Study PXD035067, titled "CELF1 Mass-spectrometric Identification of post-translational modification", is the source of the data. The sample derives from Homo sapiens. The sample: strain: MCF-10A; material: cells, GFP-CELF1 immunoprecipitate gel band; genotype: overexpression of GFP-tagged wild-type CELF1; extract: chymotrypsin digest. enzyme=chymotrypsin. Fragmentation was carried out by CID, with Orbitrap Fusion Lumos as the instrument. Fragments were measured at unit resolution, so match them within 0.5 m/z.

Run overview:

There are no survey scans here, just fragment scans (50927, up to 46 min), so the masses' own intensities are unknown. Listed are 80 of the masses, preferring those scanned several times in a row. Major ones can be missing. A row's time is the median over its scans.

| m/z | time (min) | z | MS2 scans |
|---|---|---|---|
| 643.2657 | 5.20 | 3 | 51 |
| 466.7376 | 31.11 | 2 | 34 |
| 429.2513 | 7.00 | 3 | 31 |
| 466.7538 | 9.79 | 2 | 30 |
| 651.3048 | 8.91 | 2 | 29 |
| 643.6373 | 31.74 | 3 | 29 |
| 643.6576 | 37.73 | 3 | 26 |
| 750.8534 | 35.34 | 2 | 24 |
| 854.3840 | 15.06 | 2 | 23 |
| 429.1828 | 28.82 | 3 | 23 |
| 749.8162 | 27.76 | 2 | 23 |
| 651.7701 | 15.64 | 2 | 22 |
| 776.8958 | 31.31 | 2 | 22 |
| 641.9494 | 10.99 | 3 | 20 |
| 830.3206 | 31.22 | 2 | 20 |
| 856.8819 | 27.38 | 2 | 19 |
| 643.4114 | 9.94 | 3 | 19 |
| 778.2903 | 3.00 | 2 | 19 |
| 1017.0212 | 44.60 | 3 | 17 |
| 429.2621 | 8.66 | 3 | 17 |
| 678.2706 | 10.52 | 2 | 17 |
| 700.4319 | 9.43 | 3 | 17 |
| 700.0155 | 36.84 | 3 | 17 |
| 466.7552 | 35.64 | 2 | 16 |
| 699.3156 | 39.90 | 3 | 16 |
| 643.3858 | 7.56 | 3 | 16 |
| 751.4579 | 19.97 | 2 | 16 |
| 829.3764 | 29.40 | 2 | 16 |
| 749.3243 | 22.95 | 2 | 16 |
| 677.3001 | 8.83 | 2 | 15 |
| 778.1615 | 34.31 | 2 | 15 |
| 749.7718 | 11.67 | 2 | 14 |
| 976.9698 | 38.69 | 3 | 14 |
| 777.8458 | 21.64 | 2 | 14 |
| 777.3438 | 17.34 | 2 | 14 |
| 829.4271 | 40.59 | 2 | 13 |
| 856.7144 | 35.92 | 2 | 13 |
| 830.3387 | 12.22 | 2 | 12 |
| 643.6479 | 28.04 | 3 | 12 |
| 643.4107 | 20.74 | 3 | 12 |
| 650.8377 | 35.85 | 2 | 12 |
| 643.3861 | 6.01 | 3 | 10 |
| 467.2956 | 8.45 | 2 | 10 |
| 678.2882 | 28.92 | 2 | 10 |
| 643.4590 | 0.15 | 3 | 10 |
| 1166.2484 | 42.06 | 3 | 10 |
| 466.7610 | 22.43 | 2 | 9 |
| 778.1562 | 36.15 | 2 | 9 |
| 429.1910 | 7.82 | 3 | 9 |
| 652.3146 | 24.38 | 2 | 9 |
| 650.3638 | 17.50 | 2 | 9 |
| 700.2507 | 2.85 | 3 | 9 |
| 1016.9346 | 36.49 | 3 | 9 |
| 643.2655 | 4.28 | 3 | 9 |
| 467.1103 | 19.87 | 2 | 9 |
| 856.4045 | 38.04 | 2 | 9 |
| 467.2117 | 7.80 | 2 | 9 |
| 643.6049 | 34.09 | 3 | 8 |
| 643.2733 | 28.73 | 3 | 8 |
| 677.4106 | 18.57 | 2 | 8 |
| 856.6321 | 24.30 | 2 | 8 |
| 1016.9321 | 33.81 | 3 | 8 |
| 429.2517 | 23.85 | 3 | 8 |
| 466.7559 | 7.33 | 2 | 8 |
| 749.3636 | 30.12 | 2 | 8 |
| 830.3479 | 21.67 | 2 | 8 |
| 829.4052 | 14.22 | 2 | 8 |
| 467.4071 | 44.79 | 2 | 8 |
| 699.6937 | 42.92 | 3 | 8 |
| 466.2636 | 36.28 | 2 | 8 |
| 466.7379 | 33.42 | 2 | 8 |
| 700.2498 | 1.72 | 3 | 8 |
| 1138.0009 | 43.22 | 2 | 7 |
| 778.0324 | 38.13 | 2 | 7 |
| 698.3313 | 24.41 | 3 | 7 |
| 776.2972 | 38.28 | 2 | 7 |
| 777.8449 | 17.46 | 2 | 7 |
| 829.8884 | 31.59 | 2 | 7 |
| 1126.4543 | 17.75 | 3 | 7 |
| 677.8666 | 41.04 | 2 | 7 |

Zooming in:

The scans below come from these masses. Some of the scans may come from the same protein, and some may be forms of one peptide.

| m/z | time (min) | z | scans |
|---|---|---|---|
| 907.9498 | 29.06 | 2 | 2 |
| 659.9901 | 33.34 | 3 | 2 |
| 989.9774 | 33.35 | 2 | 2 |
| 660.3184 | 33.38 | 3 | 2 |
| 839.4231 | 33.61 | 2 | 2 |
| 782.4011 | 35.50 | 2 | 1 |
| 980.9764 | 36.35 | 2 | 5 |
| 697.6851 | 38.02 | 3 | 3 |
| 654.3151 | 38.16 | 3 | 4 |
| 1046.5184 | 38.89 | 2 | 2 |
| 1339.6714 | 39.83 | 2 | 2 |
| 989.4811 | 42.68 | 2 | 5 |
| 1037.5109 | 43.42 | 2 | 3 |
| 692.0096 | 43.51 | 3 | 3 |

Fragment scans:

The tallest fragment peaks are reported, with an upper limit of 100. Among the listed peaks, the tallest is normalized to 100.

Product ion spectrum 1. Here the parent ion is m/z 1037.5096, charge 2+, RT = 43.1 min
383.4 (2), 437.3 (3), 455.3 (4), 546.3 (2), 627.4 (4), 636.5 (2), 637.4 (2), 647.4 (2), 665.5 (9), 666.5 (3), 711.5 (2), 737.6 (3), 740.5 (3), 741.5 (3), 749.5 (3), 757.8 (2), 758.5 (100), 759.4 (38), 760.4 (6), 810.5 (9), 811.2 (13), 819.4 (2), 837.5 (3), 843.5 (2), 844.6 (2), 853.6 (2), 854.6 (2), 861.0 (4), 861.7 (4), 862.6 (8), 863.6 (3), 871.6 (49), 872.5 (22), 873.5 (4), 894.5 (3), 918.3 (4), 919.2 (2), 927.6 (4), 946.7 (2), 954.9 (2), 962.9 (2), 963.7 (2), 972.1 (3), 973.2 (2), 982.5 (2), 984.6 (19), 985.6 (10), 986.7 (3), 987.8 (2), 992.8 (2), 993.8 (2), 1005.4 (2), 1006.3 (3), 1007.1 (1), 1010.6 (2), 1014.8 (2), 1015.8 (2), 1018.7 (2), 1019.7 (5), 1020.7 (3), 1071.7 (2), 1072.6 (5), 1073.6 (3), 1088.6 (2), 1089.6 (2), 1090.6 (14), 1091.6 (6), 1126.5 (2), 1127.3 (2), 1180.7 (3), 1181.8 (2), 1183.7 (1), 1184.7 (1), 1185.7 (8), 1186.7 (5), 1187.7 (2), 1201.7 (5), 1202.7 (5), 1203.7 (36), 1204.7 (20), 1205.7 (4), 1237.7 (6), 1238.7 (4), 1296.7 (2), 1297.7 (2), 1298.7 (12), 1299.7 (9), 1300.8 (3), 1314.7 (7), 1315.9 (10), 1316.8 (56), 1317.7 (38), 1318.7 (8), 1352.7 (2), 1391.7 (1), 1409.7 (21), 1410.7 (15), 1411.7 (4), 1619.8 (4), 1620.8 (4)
Possible sequences:
1. (-17.03)-QQNTPIGDGPVLLPDNHYL 99%
Annotation: b4-H2O 437.3, b4 455.3, y4 546.3, b6 665.5, b6 iso1 666.5, y6-H2O 740.5, y6 758.5, y6 iso1 759.4, y15^2 810.5, b8 837.5, y7-H2O 853.6, y7-NH3 854.6, y16^2 861.0, y7 871.6, y7 iso1 872.5, b9 894.5, y17^2 918.3, y8 984.6, y8 iso1 985.6, b11-H2O 1072.6, b11 1090.6, b11 iso1 1091.6, y10 1180.7, y10 iso1 1181.8, b12-H2O 1185.7, b12 1203.7, b12 iso1 1204.7, y11 1237.7, y11 iso1 1238.7, b13-H2O 1298.7, b13 1316.8, b13 iso1 1317.7, y13 1409.7, y13 iso1 1410.7, y15 1619.8, y15 iso1 1620.8

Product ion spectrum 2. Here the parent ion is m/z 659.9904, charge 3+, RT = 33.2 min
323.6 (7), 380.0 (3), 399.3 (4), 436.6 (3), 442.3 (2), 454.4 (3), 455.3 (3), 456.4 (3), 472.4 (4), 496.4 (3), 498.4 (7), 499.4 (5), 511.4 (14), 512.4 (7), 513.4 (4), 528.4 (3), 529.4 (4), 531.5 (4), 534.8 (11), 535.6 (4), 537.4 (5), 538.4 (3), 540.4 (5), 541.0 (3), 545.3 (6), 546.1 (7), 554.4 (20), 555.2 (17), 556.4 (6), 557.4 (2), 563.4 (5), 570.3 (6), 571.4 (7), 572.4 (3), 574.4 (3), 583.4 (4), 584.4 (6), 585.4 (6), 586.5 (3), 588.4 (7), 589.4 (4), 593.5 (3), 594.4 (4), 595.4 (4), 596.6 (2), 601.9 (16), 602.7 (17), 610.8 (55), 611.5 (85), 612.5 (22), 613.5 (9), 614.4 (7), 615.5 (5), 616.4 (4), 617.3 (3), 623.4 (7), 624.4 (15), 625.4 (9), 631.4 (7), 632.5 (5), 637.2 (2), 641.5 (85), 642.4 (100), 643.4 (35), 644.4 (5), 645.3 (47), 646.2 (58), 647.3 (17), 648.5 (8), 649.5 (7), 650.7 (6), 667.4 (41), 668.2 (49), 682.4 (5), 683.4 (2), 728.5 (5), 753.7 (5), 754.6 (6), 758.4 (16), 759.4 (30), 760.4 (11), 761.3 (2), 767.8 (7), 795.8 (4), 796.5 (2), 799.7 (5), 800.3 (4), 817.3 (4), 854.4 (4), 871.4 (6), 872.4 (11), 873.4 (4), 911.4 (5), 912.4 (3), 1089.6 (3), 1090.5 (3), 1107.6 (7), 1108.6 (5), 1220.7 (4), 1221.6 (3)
Possible sequences:
1. QQNTPIGDGPVLLPDNHY 90%
Annotation: y9^2 534.8, b12-H2O^2 601.9, b12^2 610.8, y5 645.3, b13^2 667.4, b6 682.4, b6 iso1 683.4, y6 758.4, y7 871.4, b9 911.4, b9 iso1 912.4, b12 1220.7, b12 iso1 1221.6

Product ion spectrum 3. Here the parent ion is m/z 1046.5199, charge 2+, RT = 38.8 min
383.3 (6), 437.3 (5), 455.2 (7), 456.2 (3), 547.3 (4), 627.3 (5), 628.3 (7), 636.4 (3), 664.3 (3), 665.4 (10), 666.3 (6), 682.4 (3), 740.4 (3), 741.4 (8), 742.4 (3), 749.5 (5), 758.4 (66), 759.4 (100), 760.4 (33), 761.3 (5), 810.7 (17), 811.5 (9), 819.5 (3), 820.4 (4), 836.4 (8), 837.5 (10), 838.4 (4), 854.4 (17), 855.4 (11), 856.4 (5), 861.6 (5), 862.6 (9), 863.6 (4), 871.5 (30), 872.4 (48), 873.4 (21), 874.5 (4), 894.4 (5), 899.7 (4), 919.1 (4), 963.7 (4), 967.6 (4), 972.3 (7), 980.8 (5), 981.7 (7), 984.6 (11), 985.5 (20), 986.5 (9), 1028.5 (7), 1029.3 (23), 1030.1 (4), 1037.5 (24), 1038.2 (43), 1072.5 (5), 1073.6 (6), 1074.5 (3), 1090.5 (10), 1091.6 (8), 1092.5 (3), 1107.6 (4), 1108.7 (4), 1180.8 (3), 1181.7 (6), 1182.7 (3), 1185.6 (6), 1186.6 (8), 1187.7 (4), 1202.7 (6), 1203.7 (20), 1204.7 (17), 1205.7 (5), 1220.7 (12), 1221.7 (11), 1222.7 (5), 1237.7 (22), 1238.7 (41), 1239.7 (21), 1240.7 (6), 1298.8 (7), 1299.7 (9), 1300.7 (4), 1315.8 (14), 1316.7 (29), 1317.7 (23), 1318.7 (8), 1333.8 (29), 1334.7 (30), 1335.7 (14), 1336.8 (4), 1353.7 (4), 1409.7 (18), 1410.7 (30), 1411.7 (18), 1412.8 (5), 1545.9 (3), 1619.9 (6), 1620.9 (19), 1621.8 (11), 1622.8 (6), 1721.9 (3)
Against scan 2, the neutral mass is about 114.08 Da heavier. Recurring here: scan 2's b6 and b12. Shifted by that mass: scan 2's y5 to 759.4 (y6 here), y6 to 872.4 (y7 here), y7 to 985.5 (y8 here).
Possible sequences:
1. QQNTPIGDGPVLLPDN(+0.98)HYL 95%
Annotation: b4-NH3 455.2, b4-NH3 iso1 456.2, y4 547.3, b6-H2O 664.3, b6-NH3 665.4, b6 682.4, y6-H2O 741.4, y6 759.4, y6 iso1 760.4, b8-H2O 836.4, b8-NH3 837.5, b8-NH3 iso1 838.4, b8 854.4, y16^2 861.6, y7 872.4, y7 iso1 873.4, b9-NH3 894.4, y8-H2O 967.6, y8 985.5, y8 iso1 986.5, precursor-H2O^2 1037.5, b11-NH3 1090.5, b11-NH3 iso1 1091.6, b11 1107.6, y10 1181.7, y10 iso1 1182.7, b12-H2O 1202.7, b12-NH3 1203.7, b12-NH3 iso1 1204.7, b12 1220.7, y11 1238.7, y11 iso1 1239.7, b13-H2O 1315.8, b13-NH3 1316.7, b13-NH3 iso1 1317.7, b13 1333.8, b13 iso1 1334.7, y12 1353.7, y13 1410.7, y13 iso1 1411.7, b15 1545.9, y15 1620.9, y15 iso1 1621.8, y16 1721.9

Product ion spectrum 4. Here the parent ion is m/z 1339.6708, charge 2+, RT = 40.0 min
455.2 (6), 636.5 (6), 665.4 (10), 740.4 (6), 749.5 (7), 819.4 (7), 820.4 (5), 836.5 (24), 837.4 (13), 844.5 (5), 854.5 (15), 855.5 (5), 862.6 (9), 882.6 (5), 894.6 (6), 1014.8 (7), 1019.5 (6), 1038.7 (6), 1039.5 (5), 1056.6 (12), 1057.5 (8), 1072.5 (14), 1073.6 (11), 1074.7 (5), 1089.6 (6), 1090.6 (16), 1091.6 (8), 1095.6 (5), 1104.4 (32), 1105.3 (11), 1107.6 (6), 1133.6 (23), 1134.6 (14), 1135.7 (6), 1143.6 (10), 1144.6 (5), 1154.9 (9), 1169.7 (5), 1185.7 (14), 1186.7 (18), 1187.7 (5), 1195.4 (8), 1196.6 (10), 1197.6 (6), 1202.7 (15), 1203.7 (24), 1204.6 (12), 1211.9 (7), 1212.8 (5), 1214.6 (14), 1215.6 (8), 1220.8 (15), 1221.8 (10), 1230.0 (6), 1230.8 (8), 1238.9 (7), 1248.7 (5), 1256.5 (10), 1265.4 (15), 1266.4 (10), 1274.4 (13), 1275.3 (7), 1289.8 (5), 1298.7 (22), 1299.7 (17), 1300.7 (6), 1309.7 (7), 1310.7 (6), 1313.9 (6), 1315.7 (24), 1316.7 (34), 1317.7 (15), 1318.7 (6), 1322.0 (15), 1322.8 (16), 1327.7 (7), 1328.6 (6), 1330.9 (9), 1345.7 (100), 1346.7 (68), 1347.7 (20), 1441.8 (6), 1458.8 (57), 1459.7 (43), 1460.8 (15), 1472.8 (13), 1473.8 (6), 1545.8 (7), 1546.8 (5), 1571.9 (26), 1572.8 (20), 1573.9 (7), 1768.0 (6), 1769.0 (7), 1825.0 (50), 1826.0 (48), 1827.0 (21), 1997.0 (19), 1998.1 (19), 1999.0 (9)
Compared with scan 2, this peptide measures about 700.38 Da heavier. The peaks in common include that scan's b12. Shifted by that mass: scan 2's y5 to 1345.7 (y12 here), y6 to 1458.8 (y13 here), y7 to 1571.9 (y14 here).
Possible sequences:
1. QQNTPIGDGPVLLPDNHYLSTQSAL 99%
Annotation: b4-NH3 455.2, b6-NH3 665.4, b8-H2O 836.5, b8 854.5, b8 iso1 855.5, y8 882.6, b9-NH3 894.6, y9 1019.5, b11-H2O 1089.6, b11-NH3 1090.6, b11-NH3 iso1 1091.6, y21^2 1104.4, b11 1107.6, y10 1133.6, y10 iso1 1134.6, y22^2 1154.9, b12-H2O or y23-H2O^2 1202.7, b12-NH3 1203.7, b12-NH3 iso1 1204.6, b12 1220.8, b12 iso1 1221.8, y11 1248.7, b24^2 1274.4, b13-H2O 1315.7, b13-NH3 1316.7, b13-NH3 iso1 1317.7, y12-H2O 1327.7, precursor-H2O^2 1330.9, y12 1345.7, y12 iso1 1346.7, y13-NH3 1441.8, y13 1458.8, y13 iso1 1459.7, b15 1545.8, b15 iso1 1546.8, y14 1571.9, y14 iso1 1572.8, y16 1768.0, y17 1825.0, y17 iso1 1826.0, y19 1997.0, y19 iso1 1998.1

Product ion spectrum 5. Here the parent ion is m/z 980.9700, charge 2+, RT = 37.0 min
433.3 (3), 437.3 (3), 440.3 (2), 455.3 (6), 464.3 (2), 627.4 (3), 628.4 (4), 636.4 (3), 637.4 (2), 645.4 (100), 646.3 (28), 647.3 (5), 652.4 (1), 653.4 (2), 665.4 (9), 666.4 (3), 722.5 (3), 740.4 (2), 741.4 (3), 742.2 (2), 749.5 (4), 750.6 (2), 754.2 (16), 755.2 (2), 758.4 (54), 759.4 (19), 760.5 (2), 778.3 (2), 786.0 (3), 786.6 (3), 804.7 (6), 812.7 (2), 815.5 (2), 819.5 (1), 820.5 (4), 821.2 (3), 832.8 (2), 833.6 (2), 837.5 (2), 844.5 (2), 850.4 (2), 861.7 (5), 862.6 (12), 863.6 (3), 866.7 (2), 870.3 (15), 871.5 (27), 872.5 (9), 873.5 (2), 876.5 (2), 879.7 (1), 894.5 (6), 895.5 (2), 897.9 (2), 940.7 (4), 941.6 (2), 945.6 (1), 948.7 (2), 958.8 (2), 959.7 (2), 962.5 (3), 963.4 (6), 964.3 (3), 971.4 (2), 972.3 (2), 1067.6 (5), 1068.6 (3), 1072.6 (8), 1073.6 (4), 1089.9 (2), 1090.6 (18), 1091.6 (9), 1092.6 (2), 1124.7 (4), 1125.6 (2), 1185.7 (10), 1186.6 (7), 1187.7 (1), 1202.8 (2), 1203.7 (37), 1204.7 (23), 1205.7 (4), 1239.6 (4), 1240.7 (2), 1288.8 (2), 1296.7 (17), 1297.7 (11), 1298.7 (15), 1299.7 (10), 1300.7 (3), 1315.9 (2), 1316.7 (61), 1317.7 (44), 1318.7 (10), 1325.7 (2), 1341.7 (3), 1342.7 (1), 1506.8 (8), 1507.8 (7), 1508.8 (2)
Against scan 2, this peptide measures about 17.02 Da lighter. The peaks in common include scan 2's y5, y6 and y7. Moved by the same mass: scan 2's b6 to 665.4, b9 to 894.5, b12 to 1203.7.
Possible sequences:
1. (-17.03)-QQNTPIGDGPVLLPDNHY 99%
Annotation: y3 433.3, b4-H2O 437.3, b4 455.3, y5-NH3 628.4, y5 645.4, y5 iso1 646.3, b6 665.4, b6 iso1 666.4, b7 722.5, y6-NH3 741.4, y14^2 754.2, y6 758.4, y6 iso1 759.4, y15^2 804.7, b8-NH3 820.5, y16^2 861.7, y7 871.5, y7 iso1 872.5, b9 894.5, b9 iso1 895.5, y9 1067.6, y9 iso1 1068.6, b11-H2O 1072.6, b11 1090.6, b11 iso1 1091.6, y10 1124.7, y10 iso1 1125.6, b12-H2O 1185.7, b12 1203.7, b12 iso1 1204.7, y11 1239.6, y11 iso1 1240.7, y12 1296.7, y12 iso1 1297.7, b13-H2O 1298.7, b13 1316.7, b13 iso1 1317.7, y14 1506.8, y14 iso1 1507.8

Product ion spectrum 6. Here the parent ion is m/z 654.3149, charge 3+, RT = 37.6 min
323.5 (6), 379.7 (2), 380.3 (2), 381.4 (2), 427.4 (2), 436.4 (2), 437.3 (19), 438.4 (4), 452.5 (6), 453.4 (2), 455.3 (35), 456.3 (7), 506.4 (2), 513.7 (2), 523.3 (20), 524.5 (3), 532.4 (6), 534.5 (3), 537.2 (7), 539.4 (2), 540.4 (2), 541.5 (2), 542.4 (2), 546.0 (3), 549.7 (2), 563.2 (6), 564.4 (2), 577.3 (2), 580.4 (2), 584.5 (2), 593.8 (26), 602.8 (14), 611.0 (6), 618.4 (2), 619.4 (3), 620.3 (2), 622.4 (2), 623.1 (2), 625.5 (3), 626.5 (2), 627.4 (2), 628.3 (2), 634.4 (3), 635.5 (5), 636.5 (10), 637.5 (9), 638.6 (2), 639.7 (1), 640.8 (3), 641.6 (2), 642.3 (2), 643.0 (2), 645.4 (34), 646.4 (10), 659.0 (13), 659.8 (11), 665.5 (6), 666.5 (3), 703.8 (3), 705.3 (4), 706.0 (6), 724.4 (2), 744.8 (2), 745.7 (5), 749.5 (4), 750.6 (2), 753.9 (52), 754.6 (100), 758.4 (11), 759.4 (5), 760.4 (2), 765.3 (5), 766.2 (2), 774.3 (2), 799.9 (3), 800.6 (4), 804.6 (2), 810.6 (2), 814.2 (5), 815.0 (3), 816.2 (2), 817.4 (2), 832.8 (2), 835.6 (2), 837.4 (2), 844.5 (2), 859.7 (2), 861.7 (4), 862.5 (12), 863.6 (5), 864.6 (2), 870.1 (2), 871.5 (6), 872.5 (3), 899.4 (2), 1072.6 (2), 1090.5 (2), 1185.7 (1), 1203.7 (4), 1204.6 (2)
The same neutral mass as scan 5, at another charge. Shared peaks include scan 5's b6, b11, b12, y5, y6, y7, y14^2 and y16^2.
Possible sequences:
1. (-17.03)-QQNTPIGDGPVLLPDNHY 99%
Annotation: b4-H2O 437.3, b4 455.3, b4 iso1 456.3, b12^2 602.8, y5 645.4, y5 iso1 646.4, b13^2 659.0, b6 665.5, b6 iso1 666.5, y14^2 753.9, y6 758.4, y6 iso1 759.4, b8 837.4, y16^2 861.7, y7 871.5, y7 iso1 872.5, b11 1090.5, b12 1203.7, b12 iso1 1204.6

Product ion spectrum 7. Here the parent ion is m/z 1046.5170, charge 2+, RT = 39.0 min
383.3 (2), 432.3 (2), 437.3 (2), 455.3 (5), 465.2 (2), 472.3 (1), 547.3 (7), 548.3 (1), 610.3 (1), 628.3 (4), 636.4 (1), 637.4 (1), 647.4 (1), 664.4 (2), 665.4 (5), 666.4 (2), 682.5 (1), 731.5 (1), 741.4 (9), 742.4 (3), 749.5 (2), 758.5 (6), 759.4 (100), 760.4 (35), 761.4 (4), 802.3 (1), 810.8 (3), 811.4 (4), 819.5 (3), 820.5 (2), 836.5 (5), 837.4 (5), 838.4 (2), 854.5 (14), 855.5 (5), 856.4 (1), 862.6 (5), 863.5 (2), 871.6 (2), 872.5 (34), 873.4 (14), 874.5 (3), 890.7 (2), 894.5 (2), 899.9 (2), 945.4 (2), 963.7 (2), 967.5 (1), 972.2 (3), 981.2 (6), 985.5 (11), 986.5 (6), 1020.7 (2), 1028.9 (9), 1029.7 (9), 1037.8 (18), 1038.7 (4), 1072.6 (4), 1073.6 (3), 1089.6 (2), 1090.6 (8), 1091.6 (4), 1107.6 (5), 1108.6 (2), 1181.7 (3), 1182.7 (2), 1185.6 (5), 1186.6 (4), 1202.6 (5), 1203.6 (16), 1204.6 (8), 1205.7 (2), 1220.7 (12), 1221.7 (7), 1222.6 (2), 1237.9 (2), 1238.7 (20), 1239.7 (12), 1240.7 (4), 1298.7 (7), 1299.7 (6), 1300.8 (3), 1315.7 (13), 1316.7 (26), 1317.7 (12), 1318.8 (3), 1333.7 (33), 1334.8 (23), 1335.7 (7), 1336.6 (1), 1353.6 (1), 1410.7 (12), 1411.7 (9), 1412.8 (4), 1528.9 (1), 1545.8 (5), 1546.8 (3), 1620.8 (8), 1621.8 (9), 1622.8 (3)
The same precursor as scan 3 and at about the same time. Recurring here: that scan's y4, y6, y7, y8, y10, y11, y13 and y15.
Possible sequences:
1. QQNTPIGDGPVLLPDN(+0.98)HYL 95%
Annotation: y3 432.3, b4-NH3 455.3, y4 547.3, y4 iso1 548.3, b6-NH3 665.4, b6-NH3 iso1 666.4, y6-H2O 741.4, y6 759.4, y6 iso1 760.4, b8-H2O 836.5, b8 854.5, y7 872.5, y7 iso1 873.4, b9-NH3 894.5, y8 985.5, y8 iso1 986.5, precursor-H2O^2 1037.8, b11-H2O 1089.6, b11-NH3 1090.6, b11-NH3 iso1 1091.6, b11 1107.6, b11 iso1 1108.6, y10 1181.7, y10 iso1 1182.7, b12-H2O 1202.6, b12-NH3 1203.6, b12-NH3 iso1 1204.6, b12 1220.7, y11 1238.7, y11 iso1 1239.7, b13-H2O 1315.7, b13-NH3 1316.7, b13-NH3 iso1 1317.7, b13 1333.7, b13 iso1 1334.8, y13 1410.7, y13 iso1 1411.7, b15 1545.8, b15 iso1 1546.8, y15 1620.8, y15 iso1 1621.8

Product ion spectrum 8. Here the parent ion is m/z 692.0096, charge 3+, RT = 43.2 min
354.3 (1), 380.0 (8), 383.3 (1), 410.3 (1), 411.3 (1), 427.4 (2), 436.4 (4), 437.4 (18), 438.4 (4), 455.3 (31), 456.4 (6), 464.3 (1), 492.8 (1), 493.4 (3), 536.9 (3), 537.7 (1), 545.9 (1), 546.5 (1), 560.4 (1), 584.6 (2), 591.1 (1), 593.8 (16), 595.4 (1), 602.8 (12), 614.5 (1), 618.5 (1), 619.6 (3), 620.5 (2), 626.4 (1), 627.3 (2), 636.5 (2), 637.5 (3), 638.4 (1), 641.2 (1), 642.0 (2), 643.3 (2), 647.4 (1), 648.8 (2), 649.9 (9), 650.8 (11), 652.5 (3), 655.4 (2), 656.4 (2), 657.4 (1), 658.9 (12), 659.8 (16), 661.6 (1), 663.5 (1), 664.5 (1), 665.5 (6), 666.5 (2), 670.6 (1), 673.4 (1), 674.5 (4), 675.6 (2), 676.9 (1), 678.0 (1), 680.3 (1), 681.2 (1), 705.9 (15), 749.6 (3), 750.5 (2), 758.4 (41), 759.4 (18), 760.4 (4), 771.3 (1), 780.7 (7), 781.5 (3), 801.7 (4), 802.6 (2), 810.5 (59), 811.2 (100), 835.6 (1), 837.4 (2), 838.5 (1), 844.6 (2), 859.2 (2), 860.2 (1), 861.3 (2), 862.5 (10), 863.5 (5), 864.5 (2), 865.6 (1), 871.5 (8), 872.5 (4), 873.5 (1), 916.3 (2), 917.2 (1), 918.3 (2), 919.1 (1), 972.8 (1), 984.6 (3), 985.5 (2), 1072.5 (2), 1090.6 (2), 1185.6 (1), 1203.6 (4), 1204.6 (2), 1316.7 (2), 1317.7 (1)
Same neutral mass as scan 1, at another charge and at about the same time. Shared peaks include scan 1's b4, b6, b12, y6, y7, y8, y15^2 and y16^2.
Possible sequences:
1. (-17.03)-QQNTPIGDGPVLLPDNHYL 99%
Annotation: y6^2 380.0, y7^2 436.4, b4-H2O 437.4, b4-H2O iso1 438.4, b4 455.3, b4 iso1 456.4, b11-H2O^2 536.9, b12^2 602.8, y11^2 619.6, b13-H2O^2 649.9, b13^2 658.9, b6 665.5, b6 iso1 666.5, y6 758.4, y6 iso1 759.4, y15-H2O^2 801.7, y15^2 810.5, y16^2 861.3, y7 871.5, y7 iso1 872.5, y8 984.6, y8 iso1 985.5, b12 1203.6, b12 iso1 1204.6

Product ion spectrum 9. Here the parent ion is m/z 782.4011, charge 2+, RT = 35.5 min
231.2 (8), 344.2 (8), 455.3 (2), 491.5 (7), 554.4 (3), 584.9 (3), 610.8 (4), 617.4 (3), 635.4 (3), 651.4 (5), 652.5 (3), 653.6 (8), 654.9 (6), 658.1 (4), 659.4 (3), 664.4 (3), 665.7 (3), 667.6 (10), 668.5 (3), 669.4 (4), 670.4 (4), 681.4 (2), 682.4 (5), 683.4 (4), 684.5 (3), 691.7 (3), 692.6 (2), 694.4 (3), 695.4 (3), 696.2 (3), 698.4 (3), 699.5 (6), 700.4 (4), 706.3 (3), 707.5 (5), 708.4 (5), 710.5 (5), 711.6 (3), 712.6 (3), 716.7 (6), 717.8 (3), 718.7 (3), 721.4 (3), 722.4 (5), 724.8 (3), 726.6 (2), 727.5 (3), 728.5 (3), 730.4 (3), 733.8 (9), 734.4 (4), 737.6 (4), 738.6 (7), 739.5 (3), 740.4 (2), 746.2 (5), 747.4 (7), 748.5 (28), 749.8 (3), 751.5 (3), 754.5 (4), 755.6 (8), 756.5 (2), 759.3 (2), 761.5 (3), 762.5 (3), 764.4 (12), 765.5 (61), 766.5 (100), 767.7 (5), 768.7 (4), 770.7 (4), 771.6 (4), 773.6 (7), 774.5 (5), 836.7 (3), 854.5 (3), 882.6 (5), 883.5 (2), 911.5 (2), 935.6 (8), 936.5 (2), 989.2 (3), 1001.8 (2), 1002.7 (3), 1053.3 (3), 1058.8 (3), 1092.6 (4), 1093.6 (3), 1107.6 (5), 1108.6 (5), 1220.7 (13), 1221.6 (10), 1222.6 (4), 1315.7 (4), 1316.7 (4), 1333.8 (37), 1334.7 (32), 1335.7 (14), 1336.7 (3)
Against scan 2, this peptide measures about 414.16 Da lighter. Recurring here: scan 2's b6, b9 and b12. Moved by the same mass: scan 2's y5 to 231.2 (y2 here), y6 to 344.2 (y3 here).
Possible sequences:
1. QQNTPIGDGPVLLPD 99%
Annotation: y2 231.2, y3 344.2, b4-NH3 455.3, y6 653.6, b6-H2O 664.4, b6 682.4, y7 710.5, y7 iso1 711.6, b7-H2O 721.4, b7-NH3 722.4, b8 854.5, y9 882.6, b9 911.5, y11 1092.6, y11 iso1 1093.6, b11 1107.6, b11 iso1 1108.6, b12 1220.7, b12 iso1 1221.6, b13-H2O 1315.7, b13-NH3 1316.7, b13 1333.8, b13 iso1 1334.7

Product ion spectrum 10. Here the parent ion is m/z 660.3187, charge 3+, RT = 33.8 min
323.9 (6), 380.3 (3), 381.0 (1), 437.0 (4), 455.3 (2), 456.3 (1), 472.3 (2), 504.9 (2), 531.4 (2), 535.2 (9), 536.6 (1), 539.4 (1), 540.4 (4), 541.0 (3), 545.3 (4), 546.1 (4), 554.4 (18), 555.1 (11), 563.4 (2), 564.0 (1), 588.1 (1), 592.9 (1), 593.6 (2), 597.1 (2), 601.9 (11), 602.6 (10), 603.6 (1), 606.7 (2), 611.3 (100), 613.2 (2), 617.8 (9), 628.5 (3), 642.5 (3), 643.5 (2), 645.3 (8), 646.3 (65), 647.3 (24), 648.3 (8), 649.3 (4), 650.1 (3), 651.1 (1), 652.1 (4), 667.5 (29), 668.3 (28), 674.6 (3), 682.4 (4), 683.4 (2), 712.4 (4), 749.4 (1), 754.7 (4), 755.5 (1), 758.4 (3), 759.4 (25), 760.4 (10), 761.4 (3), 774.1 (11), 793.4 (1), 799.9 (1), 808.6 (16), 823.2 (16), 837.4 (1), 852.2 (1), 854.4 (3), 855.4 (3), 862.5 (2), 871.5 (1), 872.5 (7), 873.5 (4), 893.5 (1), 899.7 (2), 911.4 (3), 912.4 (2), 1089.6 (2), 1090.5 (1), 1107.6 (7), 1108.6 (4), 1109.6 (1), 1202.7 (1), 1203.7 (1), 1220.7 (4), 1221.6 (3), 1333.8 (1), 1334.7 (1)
Relative to scan 2, this peptide measures about 0.98 Da heavier. Shared peaks include that scan's b6, b9, b12, b12^2, b13^2 and y9^2.
Possible sequences:
1. QQNTPIGDGPVLLPDN(+0.98)HY 80%
Annotation: y6^2 380.3, b4-NH3 455.3, b4 472.3, y9^2 535.2, b11-H2O^2 545.3, b11^2 or y10-H2O^2 554.4, b12-H2O^2 601.9, b12^2 611.3, y5 646.3, y5 iso1 647.3, b13^2 667.5, b6 682.4, b6 iso1 683.4, y6 759.4, y6 iso1 760.4, y7 872.5, y7 iso1 873.5, b9 911.4, b9 iso1 912.4, b11-H2O 1089.6, b11 1107.6, b12 1220.7, b12 iso1 1221.6, b13 1333.8, b13 iso1 1334.7

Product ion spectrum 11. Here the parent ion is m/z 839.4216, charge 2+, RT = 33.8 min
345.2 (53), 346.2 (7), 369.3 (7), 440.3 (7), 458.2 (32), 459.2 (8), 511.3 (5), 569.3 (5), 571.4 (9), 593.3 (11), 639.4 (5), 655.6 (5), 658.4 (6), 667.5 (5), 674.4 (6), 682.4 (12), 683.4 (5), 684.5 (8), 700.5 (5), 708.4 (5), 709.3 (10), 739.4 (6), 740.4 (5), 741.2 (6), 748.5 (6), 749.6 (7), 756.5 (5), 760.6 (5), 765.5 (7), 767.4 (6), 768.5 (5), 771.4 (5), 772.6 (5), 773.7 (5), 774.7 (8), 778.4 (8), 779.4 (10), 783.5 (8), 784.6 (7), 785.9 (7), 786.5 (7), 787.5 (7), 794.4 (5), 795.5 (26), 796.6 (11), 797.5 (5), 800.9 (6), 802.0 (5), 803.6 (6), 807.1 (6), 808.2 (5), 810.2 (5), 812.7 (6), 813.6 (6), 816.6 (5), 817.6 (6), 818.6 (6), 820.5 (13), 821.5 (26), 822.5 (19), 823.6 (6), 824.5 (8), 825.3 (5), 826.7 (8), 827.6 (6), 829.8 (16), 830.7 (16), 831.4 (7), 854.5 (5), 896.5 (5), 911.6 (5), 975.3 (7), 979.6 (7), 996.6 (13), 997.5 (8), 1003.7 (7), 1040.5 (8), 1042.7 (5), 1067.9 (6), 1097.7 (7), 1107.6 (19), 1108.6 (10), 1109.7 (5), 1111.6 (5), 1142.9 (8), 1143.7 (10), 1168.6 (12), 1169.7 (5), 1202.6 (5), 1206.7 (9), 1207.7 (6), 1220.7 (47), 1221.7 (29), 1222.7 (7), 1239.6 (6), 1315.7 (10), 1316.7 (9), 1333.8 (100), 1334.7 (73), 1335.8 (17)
Compared with scan 9, this peptide measures about 114.04 Da heavier. Shared peaks include scan 9's b6, b8, b9, b11, b12 and b13. Moved by the same mass: scan 9's y2 to 345.2 (y3 here), y3 to 458.2 (y4 here), y6 to 767.4 (y7 here), y7 to 824.5 (y8 here), y9 to 996.6 (y10 here).
Possible sequences:
1. QQNTPIGDGPVLLPDN 99%
Annotation: y3 345.2, y4-H2O 440.3, y4 458.2, y4 iso1 459.2, b5 569.3, y5 571.4, b6 682.4, b6 iso1 683.4, b7 739.4, y7 767.4, y8 824.5, y8 iso1 825.3, precursor-H2O^2 830.7, b8 854.5, b9 911.6, y10 996.6, y10 iso1 997.5, b11 1107.6, b11 iso1 1108.6, b12-H2O 1202.6, y12 1206.7, y12 iso1 1207.7, b12 1220.7, b12 iso1 1221.7, b13-H2O 1315.7, b13 1333.8, b13 iso1 1334.7

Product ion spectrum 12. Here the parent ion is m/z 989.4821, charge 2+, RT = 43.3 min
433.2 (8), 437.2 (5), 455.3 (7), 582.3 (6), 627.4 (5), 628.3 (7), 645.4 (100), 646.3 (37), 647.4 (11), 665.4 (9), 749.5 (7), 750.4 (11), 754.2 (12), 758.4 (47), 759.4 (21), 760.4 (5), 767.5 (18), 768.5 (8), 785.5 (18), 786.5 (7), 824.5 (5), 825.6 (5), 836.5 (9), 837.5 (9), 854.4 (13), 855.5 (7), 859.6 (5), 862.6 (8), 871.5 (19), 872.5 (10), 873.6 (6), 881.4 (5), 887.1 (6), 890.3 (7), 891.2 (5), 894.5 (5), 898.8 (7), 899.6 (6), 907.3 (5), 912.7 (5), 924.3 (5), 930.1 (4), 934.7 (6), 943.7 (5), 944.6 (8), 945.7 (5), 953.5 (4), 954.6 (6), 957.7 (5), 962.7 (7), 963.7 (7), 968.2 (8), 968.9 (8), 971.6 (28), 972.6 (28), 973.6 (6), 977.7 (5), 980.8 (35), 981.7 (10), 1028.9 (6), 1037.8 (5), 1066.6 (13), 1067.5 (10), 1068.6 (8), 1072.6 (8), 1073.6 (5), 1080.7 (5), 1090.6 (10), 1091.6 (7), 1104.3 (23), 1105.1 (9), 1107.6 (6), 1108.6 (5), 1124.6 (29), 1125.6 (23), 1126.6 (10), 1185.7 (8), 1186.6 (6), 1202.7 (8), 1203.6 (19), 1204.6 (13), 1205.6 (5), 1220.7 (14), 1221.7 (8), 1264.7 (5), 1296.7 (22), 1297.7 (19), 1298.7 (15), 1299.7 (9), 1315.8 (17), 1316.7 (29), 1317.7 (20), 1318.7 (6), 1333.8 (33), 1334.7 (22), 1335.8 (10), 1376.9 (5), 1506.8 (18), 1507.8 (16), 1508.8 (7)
Same neutral mass as scan 2, in a different charge state, but 10 min later. The peaks in common include scan 2's b12, y5, y6 and y7.
Possible sequences:
1. QQNTPIGDGPVLLPDNHY 99%
Annotation: y3 433.2, b4-NH3 455.3, y5-H2O 627.4, y5-NH3 628.3, y5 645.4, y5 iso1 646.3, b6-NH3 665.4, y14^2 754.2, y6 758.4, y6 iso1 759.4, b8-H2O 836.5, b8-NH3 837.5, b8 854.4, b8 iso1 855.5, y7 871.5, y7 iso1 872.5, b9-NH3 894.5, y8-NH3 953.5, precursor-H2O^2 980.8, b11-NH3 1090.6, b11-NH3 iso1 1091.6, y10 1124.6, y10 iso1 1125.6, b12-H2O 1202.7, b12-NH3 1203.6, b12-NH3 iso1 1204.6, b12 1220.7, y12 1296.7, y12 iso1 1297.7, b13-H2O 1315.8, b13-NH3 1316.7, b13-NH3 iso1 1317.7, b13 1333.8, b13 iso1 1334.7, y14 1506.8, y14 iso1 1507.8

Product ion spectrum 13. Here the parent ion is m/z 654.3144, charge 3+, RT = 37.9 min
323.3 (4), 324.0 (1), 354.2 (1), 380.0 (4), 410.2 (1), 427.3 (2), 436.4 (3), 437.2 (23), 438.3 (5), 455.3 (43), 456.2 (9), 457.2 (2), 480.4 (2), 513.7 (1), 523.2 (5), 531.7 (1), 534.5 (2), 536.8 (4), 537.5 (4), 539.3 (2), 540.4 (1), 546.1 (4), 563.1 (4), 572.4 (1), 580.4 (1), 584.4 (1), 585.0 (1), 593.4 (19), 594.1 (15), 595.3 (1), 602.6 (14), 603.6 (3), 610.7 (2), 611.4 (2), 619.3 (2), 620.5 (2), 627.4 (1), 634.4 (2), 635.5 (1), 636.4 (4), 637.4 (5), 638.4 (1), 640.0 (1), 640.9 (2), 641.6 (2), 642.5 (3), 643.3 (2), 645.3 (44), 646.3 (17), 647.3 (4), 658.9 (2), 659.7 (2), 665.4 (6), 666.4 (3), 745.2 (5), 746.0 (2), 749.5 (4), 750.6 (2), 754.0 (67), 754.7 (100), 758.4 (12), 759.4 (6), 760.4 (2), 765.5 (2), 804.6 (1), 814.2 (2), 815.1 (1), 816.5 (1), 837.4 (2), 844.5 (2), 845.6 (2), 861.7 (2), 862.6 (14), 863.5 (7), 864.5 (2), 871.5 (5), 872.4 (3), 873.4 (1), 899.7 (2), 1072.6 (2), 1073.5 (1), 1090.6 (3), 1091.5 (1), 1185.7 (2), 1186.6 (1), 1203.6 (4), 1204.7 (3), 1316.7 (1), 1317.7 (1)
Same precursor as scan 6 and at about the same time. Shared peaks include scan 6's b11, b12, b12^2, y5, y6, y7, y14^2 and y16^2.
Possible sequences:
1. (-17.03)-QQNTPIGDGPVLLPDNHY 99%
Annotation: y5^2 323.3, y7^2 436.4, b4-H2O 437.2, b4 455.3, b4 iso1 456.2, b11-H2O^2 536.8, y10^2 563.1, b12-H2O^2 593.4, b12^2 602.6, y5 645.3, y5 iso1 646.3, b6 665.4, b6 iso1 666.4, y14^2 754.0, y6 758.4, y6 iso1 759.4, y16^2 861.7, y7 871.5, y7 iso1 872.4, b11-H2O 1072.6, b11-H2O iso1 1073.5, b11 1090.6, b11 iso1 1091.5, b12 1203.6, b12 iso1 1204.7

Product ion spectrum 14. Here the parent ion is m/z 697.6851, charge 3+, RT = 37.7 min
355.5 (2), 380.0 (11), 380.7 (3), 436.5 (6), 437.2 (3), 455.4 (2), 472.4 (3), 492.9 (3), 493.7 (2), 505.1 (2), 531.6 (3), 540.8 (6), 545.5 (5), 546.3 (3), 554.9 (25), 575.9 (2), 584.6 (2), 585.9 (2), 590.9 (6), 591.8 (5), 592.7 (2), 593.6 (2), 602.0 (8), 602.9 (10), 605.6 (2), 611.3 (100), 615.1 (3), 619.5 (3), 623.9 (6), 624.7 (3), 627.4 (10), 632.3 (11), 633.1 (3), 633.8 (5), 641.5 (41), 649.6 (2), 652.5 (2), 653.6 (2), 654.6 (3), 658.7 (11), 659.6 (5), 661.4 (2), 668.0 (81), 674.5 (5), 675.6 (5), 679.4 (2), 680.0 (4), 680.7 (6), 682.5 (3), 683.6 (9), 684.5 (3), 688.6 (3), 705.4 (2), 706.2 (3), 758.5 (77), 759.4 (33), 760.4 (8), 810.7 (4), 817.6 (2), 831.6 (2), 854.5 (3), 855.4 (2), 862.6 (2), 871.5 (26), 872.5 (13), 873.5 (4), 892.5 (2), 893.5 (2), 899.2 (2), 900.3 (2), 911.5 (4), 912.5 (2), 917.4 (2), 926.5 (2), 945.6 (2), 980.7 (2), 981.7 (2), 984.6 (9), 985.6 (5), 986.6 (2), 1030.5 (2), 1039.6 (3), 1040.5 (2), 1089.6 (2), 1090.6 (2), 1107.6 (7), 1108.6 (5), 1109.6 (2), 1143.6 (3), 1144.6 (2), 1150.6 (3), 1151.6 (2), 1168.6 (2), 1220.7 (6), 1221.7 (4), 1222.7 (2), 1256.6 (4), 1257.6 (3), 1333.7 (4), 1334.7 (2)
Compared with scan 7, the neutral mass is about 0.99 Da lighter. Recurring here: scan 7's b11, b12 and b13.
Possible sequences:
1. QQNTPIGDGPVLLPDNHYL 99%
Annotation: y6^2 380.0, y10^2 590.9, y11^2 619.5, b13-H2O^2 658.7, b6 682.5, y6 758.5, y6 iso1 759.4, y7 871.5, y7 iso1 872.5, b9 911.5, b9 iso1 912.5, y8 984.6, y8 iso1 985.6, b11-H2O 1089.6, b11 1107.6, b11 iso1 1108.6, b12 1220.7, b12 iso1 1221.7, b13 1333.7

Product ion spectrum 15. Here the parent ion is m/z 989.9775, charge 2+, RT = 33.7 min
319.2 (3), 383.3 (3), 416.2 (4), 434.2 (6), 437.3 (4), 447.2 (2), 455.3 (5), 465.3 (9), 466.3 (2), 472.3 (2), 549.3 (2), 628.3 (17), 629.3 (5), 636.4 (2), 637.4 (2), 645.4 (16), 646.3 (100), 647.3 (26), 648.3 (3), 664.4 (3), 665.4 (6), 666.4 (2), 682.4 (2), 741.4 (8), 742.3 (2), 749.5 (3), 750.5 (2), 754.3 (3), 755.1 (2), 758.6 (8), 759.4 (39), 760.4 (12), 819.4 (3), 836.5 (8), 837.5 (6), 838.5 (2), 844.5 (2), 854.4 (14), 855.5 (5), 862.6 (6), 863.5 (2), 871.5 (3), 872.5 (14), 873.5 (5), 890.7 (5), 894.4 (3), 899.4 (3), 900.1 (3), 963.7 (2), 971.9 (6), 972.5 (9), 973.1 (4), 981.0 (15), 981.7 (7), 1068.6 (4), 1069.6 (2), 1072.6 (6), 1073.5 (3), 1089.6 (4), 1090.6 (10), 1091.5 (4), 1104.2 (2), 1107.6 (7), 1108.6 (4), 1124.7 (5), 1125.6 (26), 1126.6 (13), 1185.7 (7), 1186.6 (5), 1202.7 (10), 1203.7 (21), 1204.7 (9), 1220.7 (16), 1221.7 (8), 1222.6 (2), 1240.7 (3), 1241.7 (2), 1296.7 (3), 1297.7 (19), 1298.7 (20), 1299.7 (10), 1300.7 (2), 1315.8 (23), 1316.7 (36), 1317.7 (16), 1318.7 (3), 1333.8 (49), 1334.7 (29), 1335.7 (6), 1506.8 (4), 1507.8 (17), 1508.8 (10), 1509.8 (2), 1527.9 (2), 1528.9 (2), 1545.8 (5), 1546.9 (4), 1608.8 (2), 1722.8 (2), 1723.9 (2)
Compared with scan 12, the neutral mass is about 0.99 Da heavier. Recurring here: that scan's b8, b12 and b13.
Possible sequences:
1. QQNTPIGDGPVLLPDN(+0.98)HY 95%
Annotation: y2 319.2, y3-H2O 416.2, y3 434.2, b4-NH3 455.3, b4 472.3, y4 549.3, y5-H2O 628.3, y5 646.3, y5 iso1 647.3, b6-H2O 664.4, b6-NH3 665.4, b6-NH3 iso1 666.4, b6 682.4, y6-H2O 741.4, y6 759.4, y6 iso1 760.4, b8-H2O 836.5, b8 854.4, y7 872.5, y7 iso1 873.5, b9-NH3 894.4, precursor-H2O^2 981.0, y9 1068.6, y9 iso1 1069.6, b11-H2O 1089.6, b11-NH3 1090.6, b11-NH3 iso1 1091.5, y10 1125.6, y10 iso1 1126.6, b12-H2O 1202.7, b12-NH3 1203.7, b12-NH3 iso1 1204.7, b12 1220.7, b12 iso1 1221.7, y11 1240.7, y11 iso1 1241.7, y12 1297.7, b13-H2O 1315.8, b13-NH3 1316.7, b13-NH3 iso1 1317.7, b13 1333.8, b13 iso1 1334.7, y14 1507.8, y14 iso1 1508.8, b15-H2O 1527.9, b15 1545.8, b15 iso1 1546.9, y15 1608.8, y16 1722.8, y16 iso1 1723.9

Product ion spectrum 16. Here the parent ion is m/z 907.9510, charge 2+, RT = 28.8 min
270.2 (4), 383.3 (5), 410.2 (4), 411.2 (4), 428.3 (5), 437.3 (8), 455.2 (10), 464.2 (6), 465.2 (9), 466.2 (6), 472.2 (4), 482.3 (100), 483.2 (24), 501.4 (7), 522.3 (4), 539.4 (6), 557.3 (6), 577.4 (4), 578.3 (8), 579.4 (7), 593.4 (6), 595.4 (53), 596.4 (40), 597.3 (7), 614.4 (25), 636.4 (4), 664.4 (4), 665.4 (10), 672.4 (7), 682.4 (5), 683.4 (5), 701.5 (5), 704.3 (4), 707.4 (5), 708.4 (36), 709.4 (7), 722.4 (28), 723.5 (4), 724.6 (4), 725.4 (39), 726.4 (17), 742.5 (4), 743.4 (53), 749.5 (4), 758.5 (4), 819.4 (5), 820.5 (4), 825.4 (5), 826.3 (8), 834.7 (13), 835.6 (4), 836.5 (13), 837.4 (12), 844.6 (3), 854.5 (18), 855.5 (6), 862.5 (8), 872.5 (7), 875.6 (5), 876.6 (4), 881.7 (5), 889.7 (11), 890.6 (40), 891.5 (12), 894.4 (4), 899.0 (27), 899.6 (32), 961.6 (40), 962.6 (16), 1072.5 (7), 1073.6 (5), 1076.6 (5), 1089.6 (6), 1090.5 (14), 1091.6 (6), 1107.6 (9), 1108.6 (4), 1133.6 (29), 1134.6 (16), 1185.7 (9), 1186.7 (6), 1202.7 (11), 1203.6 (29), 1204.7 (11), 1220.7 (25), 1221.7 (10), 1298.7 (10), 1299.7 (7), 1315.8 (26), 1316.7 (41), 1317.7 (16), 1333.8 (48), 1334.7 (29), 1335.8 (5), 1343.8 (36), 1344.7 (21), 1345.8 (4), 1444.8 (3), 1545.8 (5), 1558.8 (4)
Relative to scan 11, the neutral mass is about 137.06 Da heavier. Recurring here: scan 11's b6, b8, b11, b12 and b13. Shifted by that mass: that scan's y3 to 482.3 (y4 here), y4 to 595.4 (y5 here), y5 to 708.4 (y6 here), y8 to 961.6 (y9 here), y10 to 1133.6 (y11 here).
Possible sequences:
1. QQNTPIGDGPVLLPDNH 99%
Annotation: y2 270.2, b4-NH3 455.2, y4-H2O 464.2, y4-NH3 465.2, b4 472.2, y4 482.3, y4 iso1 483.2, y5-H2O 577.4, y5-NH3 578.3, y5 595.4, b6-H2O 664.4, b6-NH3 665.4, y13^2 672.4, b6 682.4, y6 708.4, y6 iso1 709.4, b7-NH3 722.4, b7-NH3 iso1 723.5, b8-H2O 836.5, b8 854.5, b8 iso1 855.5, b9-NH3 894.4, precursor-H2O^2 899.0, y9 961.6, y9 iso1 962.6, y10 1076.6, b11-H2O 1089.6, b11-NH3 1090.5, b11-NH3 iso1 1091.6, b11 1107.6, b11 iso1 1108.6, y11 1133.6, y11 iso1 1134.6, b12-H2O 1202.7, b12-NH3 1203.6, b12-NH3 iso1 1204.7, b12 1220.7, b12 iso1 1221.7, b13-H2O 1315.8, b13-NH3 1316.7, b13-NH3 iso1 1317.7, b13 1333.8, b13 iso1 1334.7, y13 1343.8, y13 iso1 1344.7, y14 1444.8, b15 1545.8, y15 1558.8

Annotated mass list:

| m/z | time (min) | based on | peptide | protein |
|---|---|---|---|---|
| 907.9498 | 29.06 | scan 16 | QQNTPIGDGPVLLPDNH | GFP |
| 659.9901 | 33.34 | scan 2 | QQNTPIGDGPVLLPDNHY | GFP |
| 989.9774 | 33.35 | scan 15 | QQNTPIGDGPVLLPDN(+0.98)HY | GFP |
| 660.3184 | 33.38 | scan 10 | QQNTPIGDGPVLLPDN(+0.98)HY (uncertain) | GFP, if the peptide is right |
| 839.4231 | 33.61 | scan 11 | QQNTPIGDGPVLLPDN | GFP |
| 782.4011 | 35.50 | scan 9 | QQNTPIGDGPVLLPD | GFP |
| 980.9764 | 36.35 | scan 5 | (-17.03)-QQNTPIGDGPVLLPDNHY | GFP |
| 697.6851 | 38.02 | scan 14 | QQNTPIGDGPVLLPDNHYL | GFP |
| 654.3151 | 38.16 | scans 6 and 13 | (-17.03)-QQNTPIGDGPVLLPDNHY | GFP |
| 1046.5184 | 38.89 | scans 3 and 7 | QQNTPIGDGPVLLPDN(+0.98)HYL | GFP |
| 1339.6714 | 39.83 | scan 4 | QQNTPIGDGPVLLPDNHYLSTQSAL | GFP |
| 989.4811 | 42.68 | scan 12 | QQNTPIGDGPVLLPDNHY | GFP |
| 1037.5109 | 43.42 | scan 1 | (-17.03)-QQNTPIGDGPVLLPDNHYL | GFP |
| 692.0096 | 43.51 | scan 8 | (-17.03)-QQNTPIGDGPVLLPDNHYL | GFP |

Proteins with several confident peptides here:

- Scans 1, 2, 3, 4, 5, 6, 7, 8, 9, 11, 12, 13, 14, 15 and 16: 6 peptides of Green fluorescent protein (GFP, P42212, Aequorea victoria). These scans cover residues 183-207 of its 238 residues. Scan 10 may belong here too.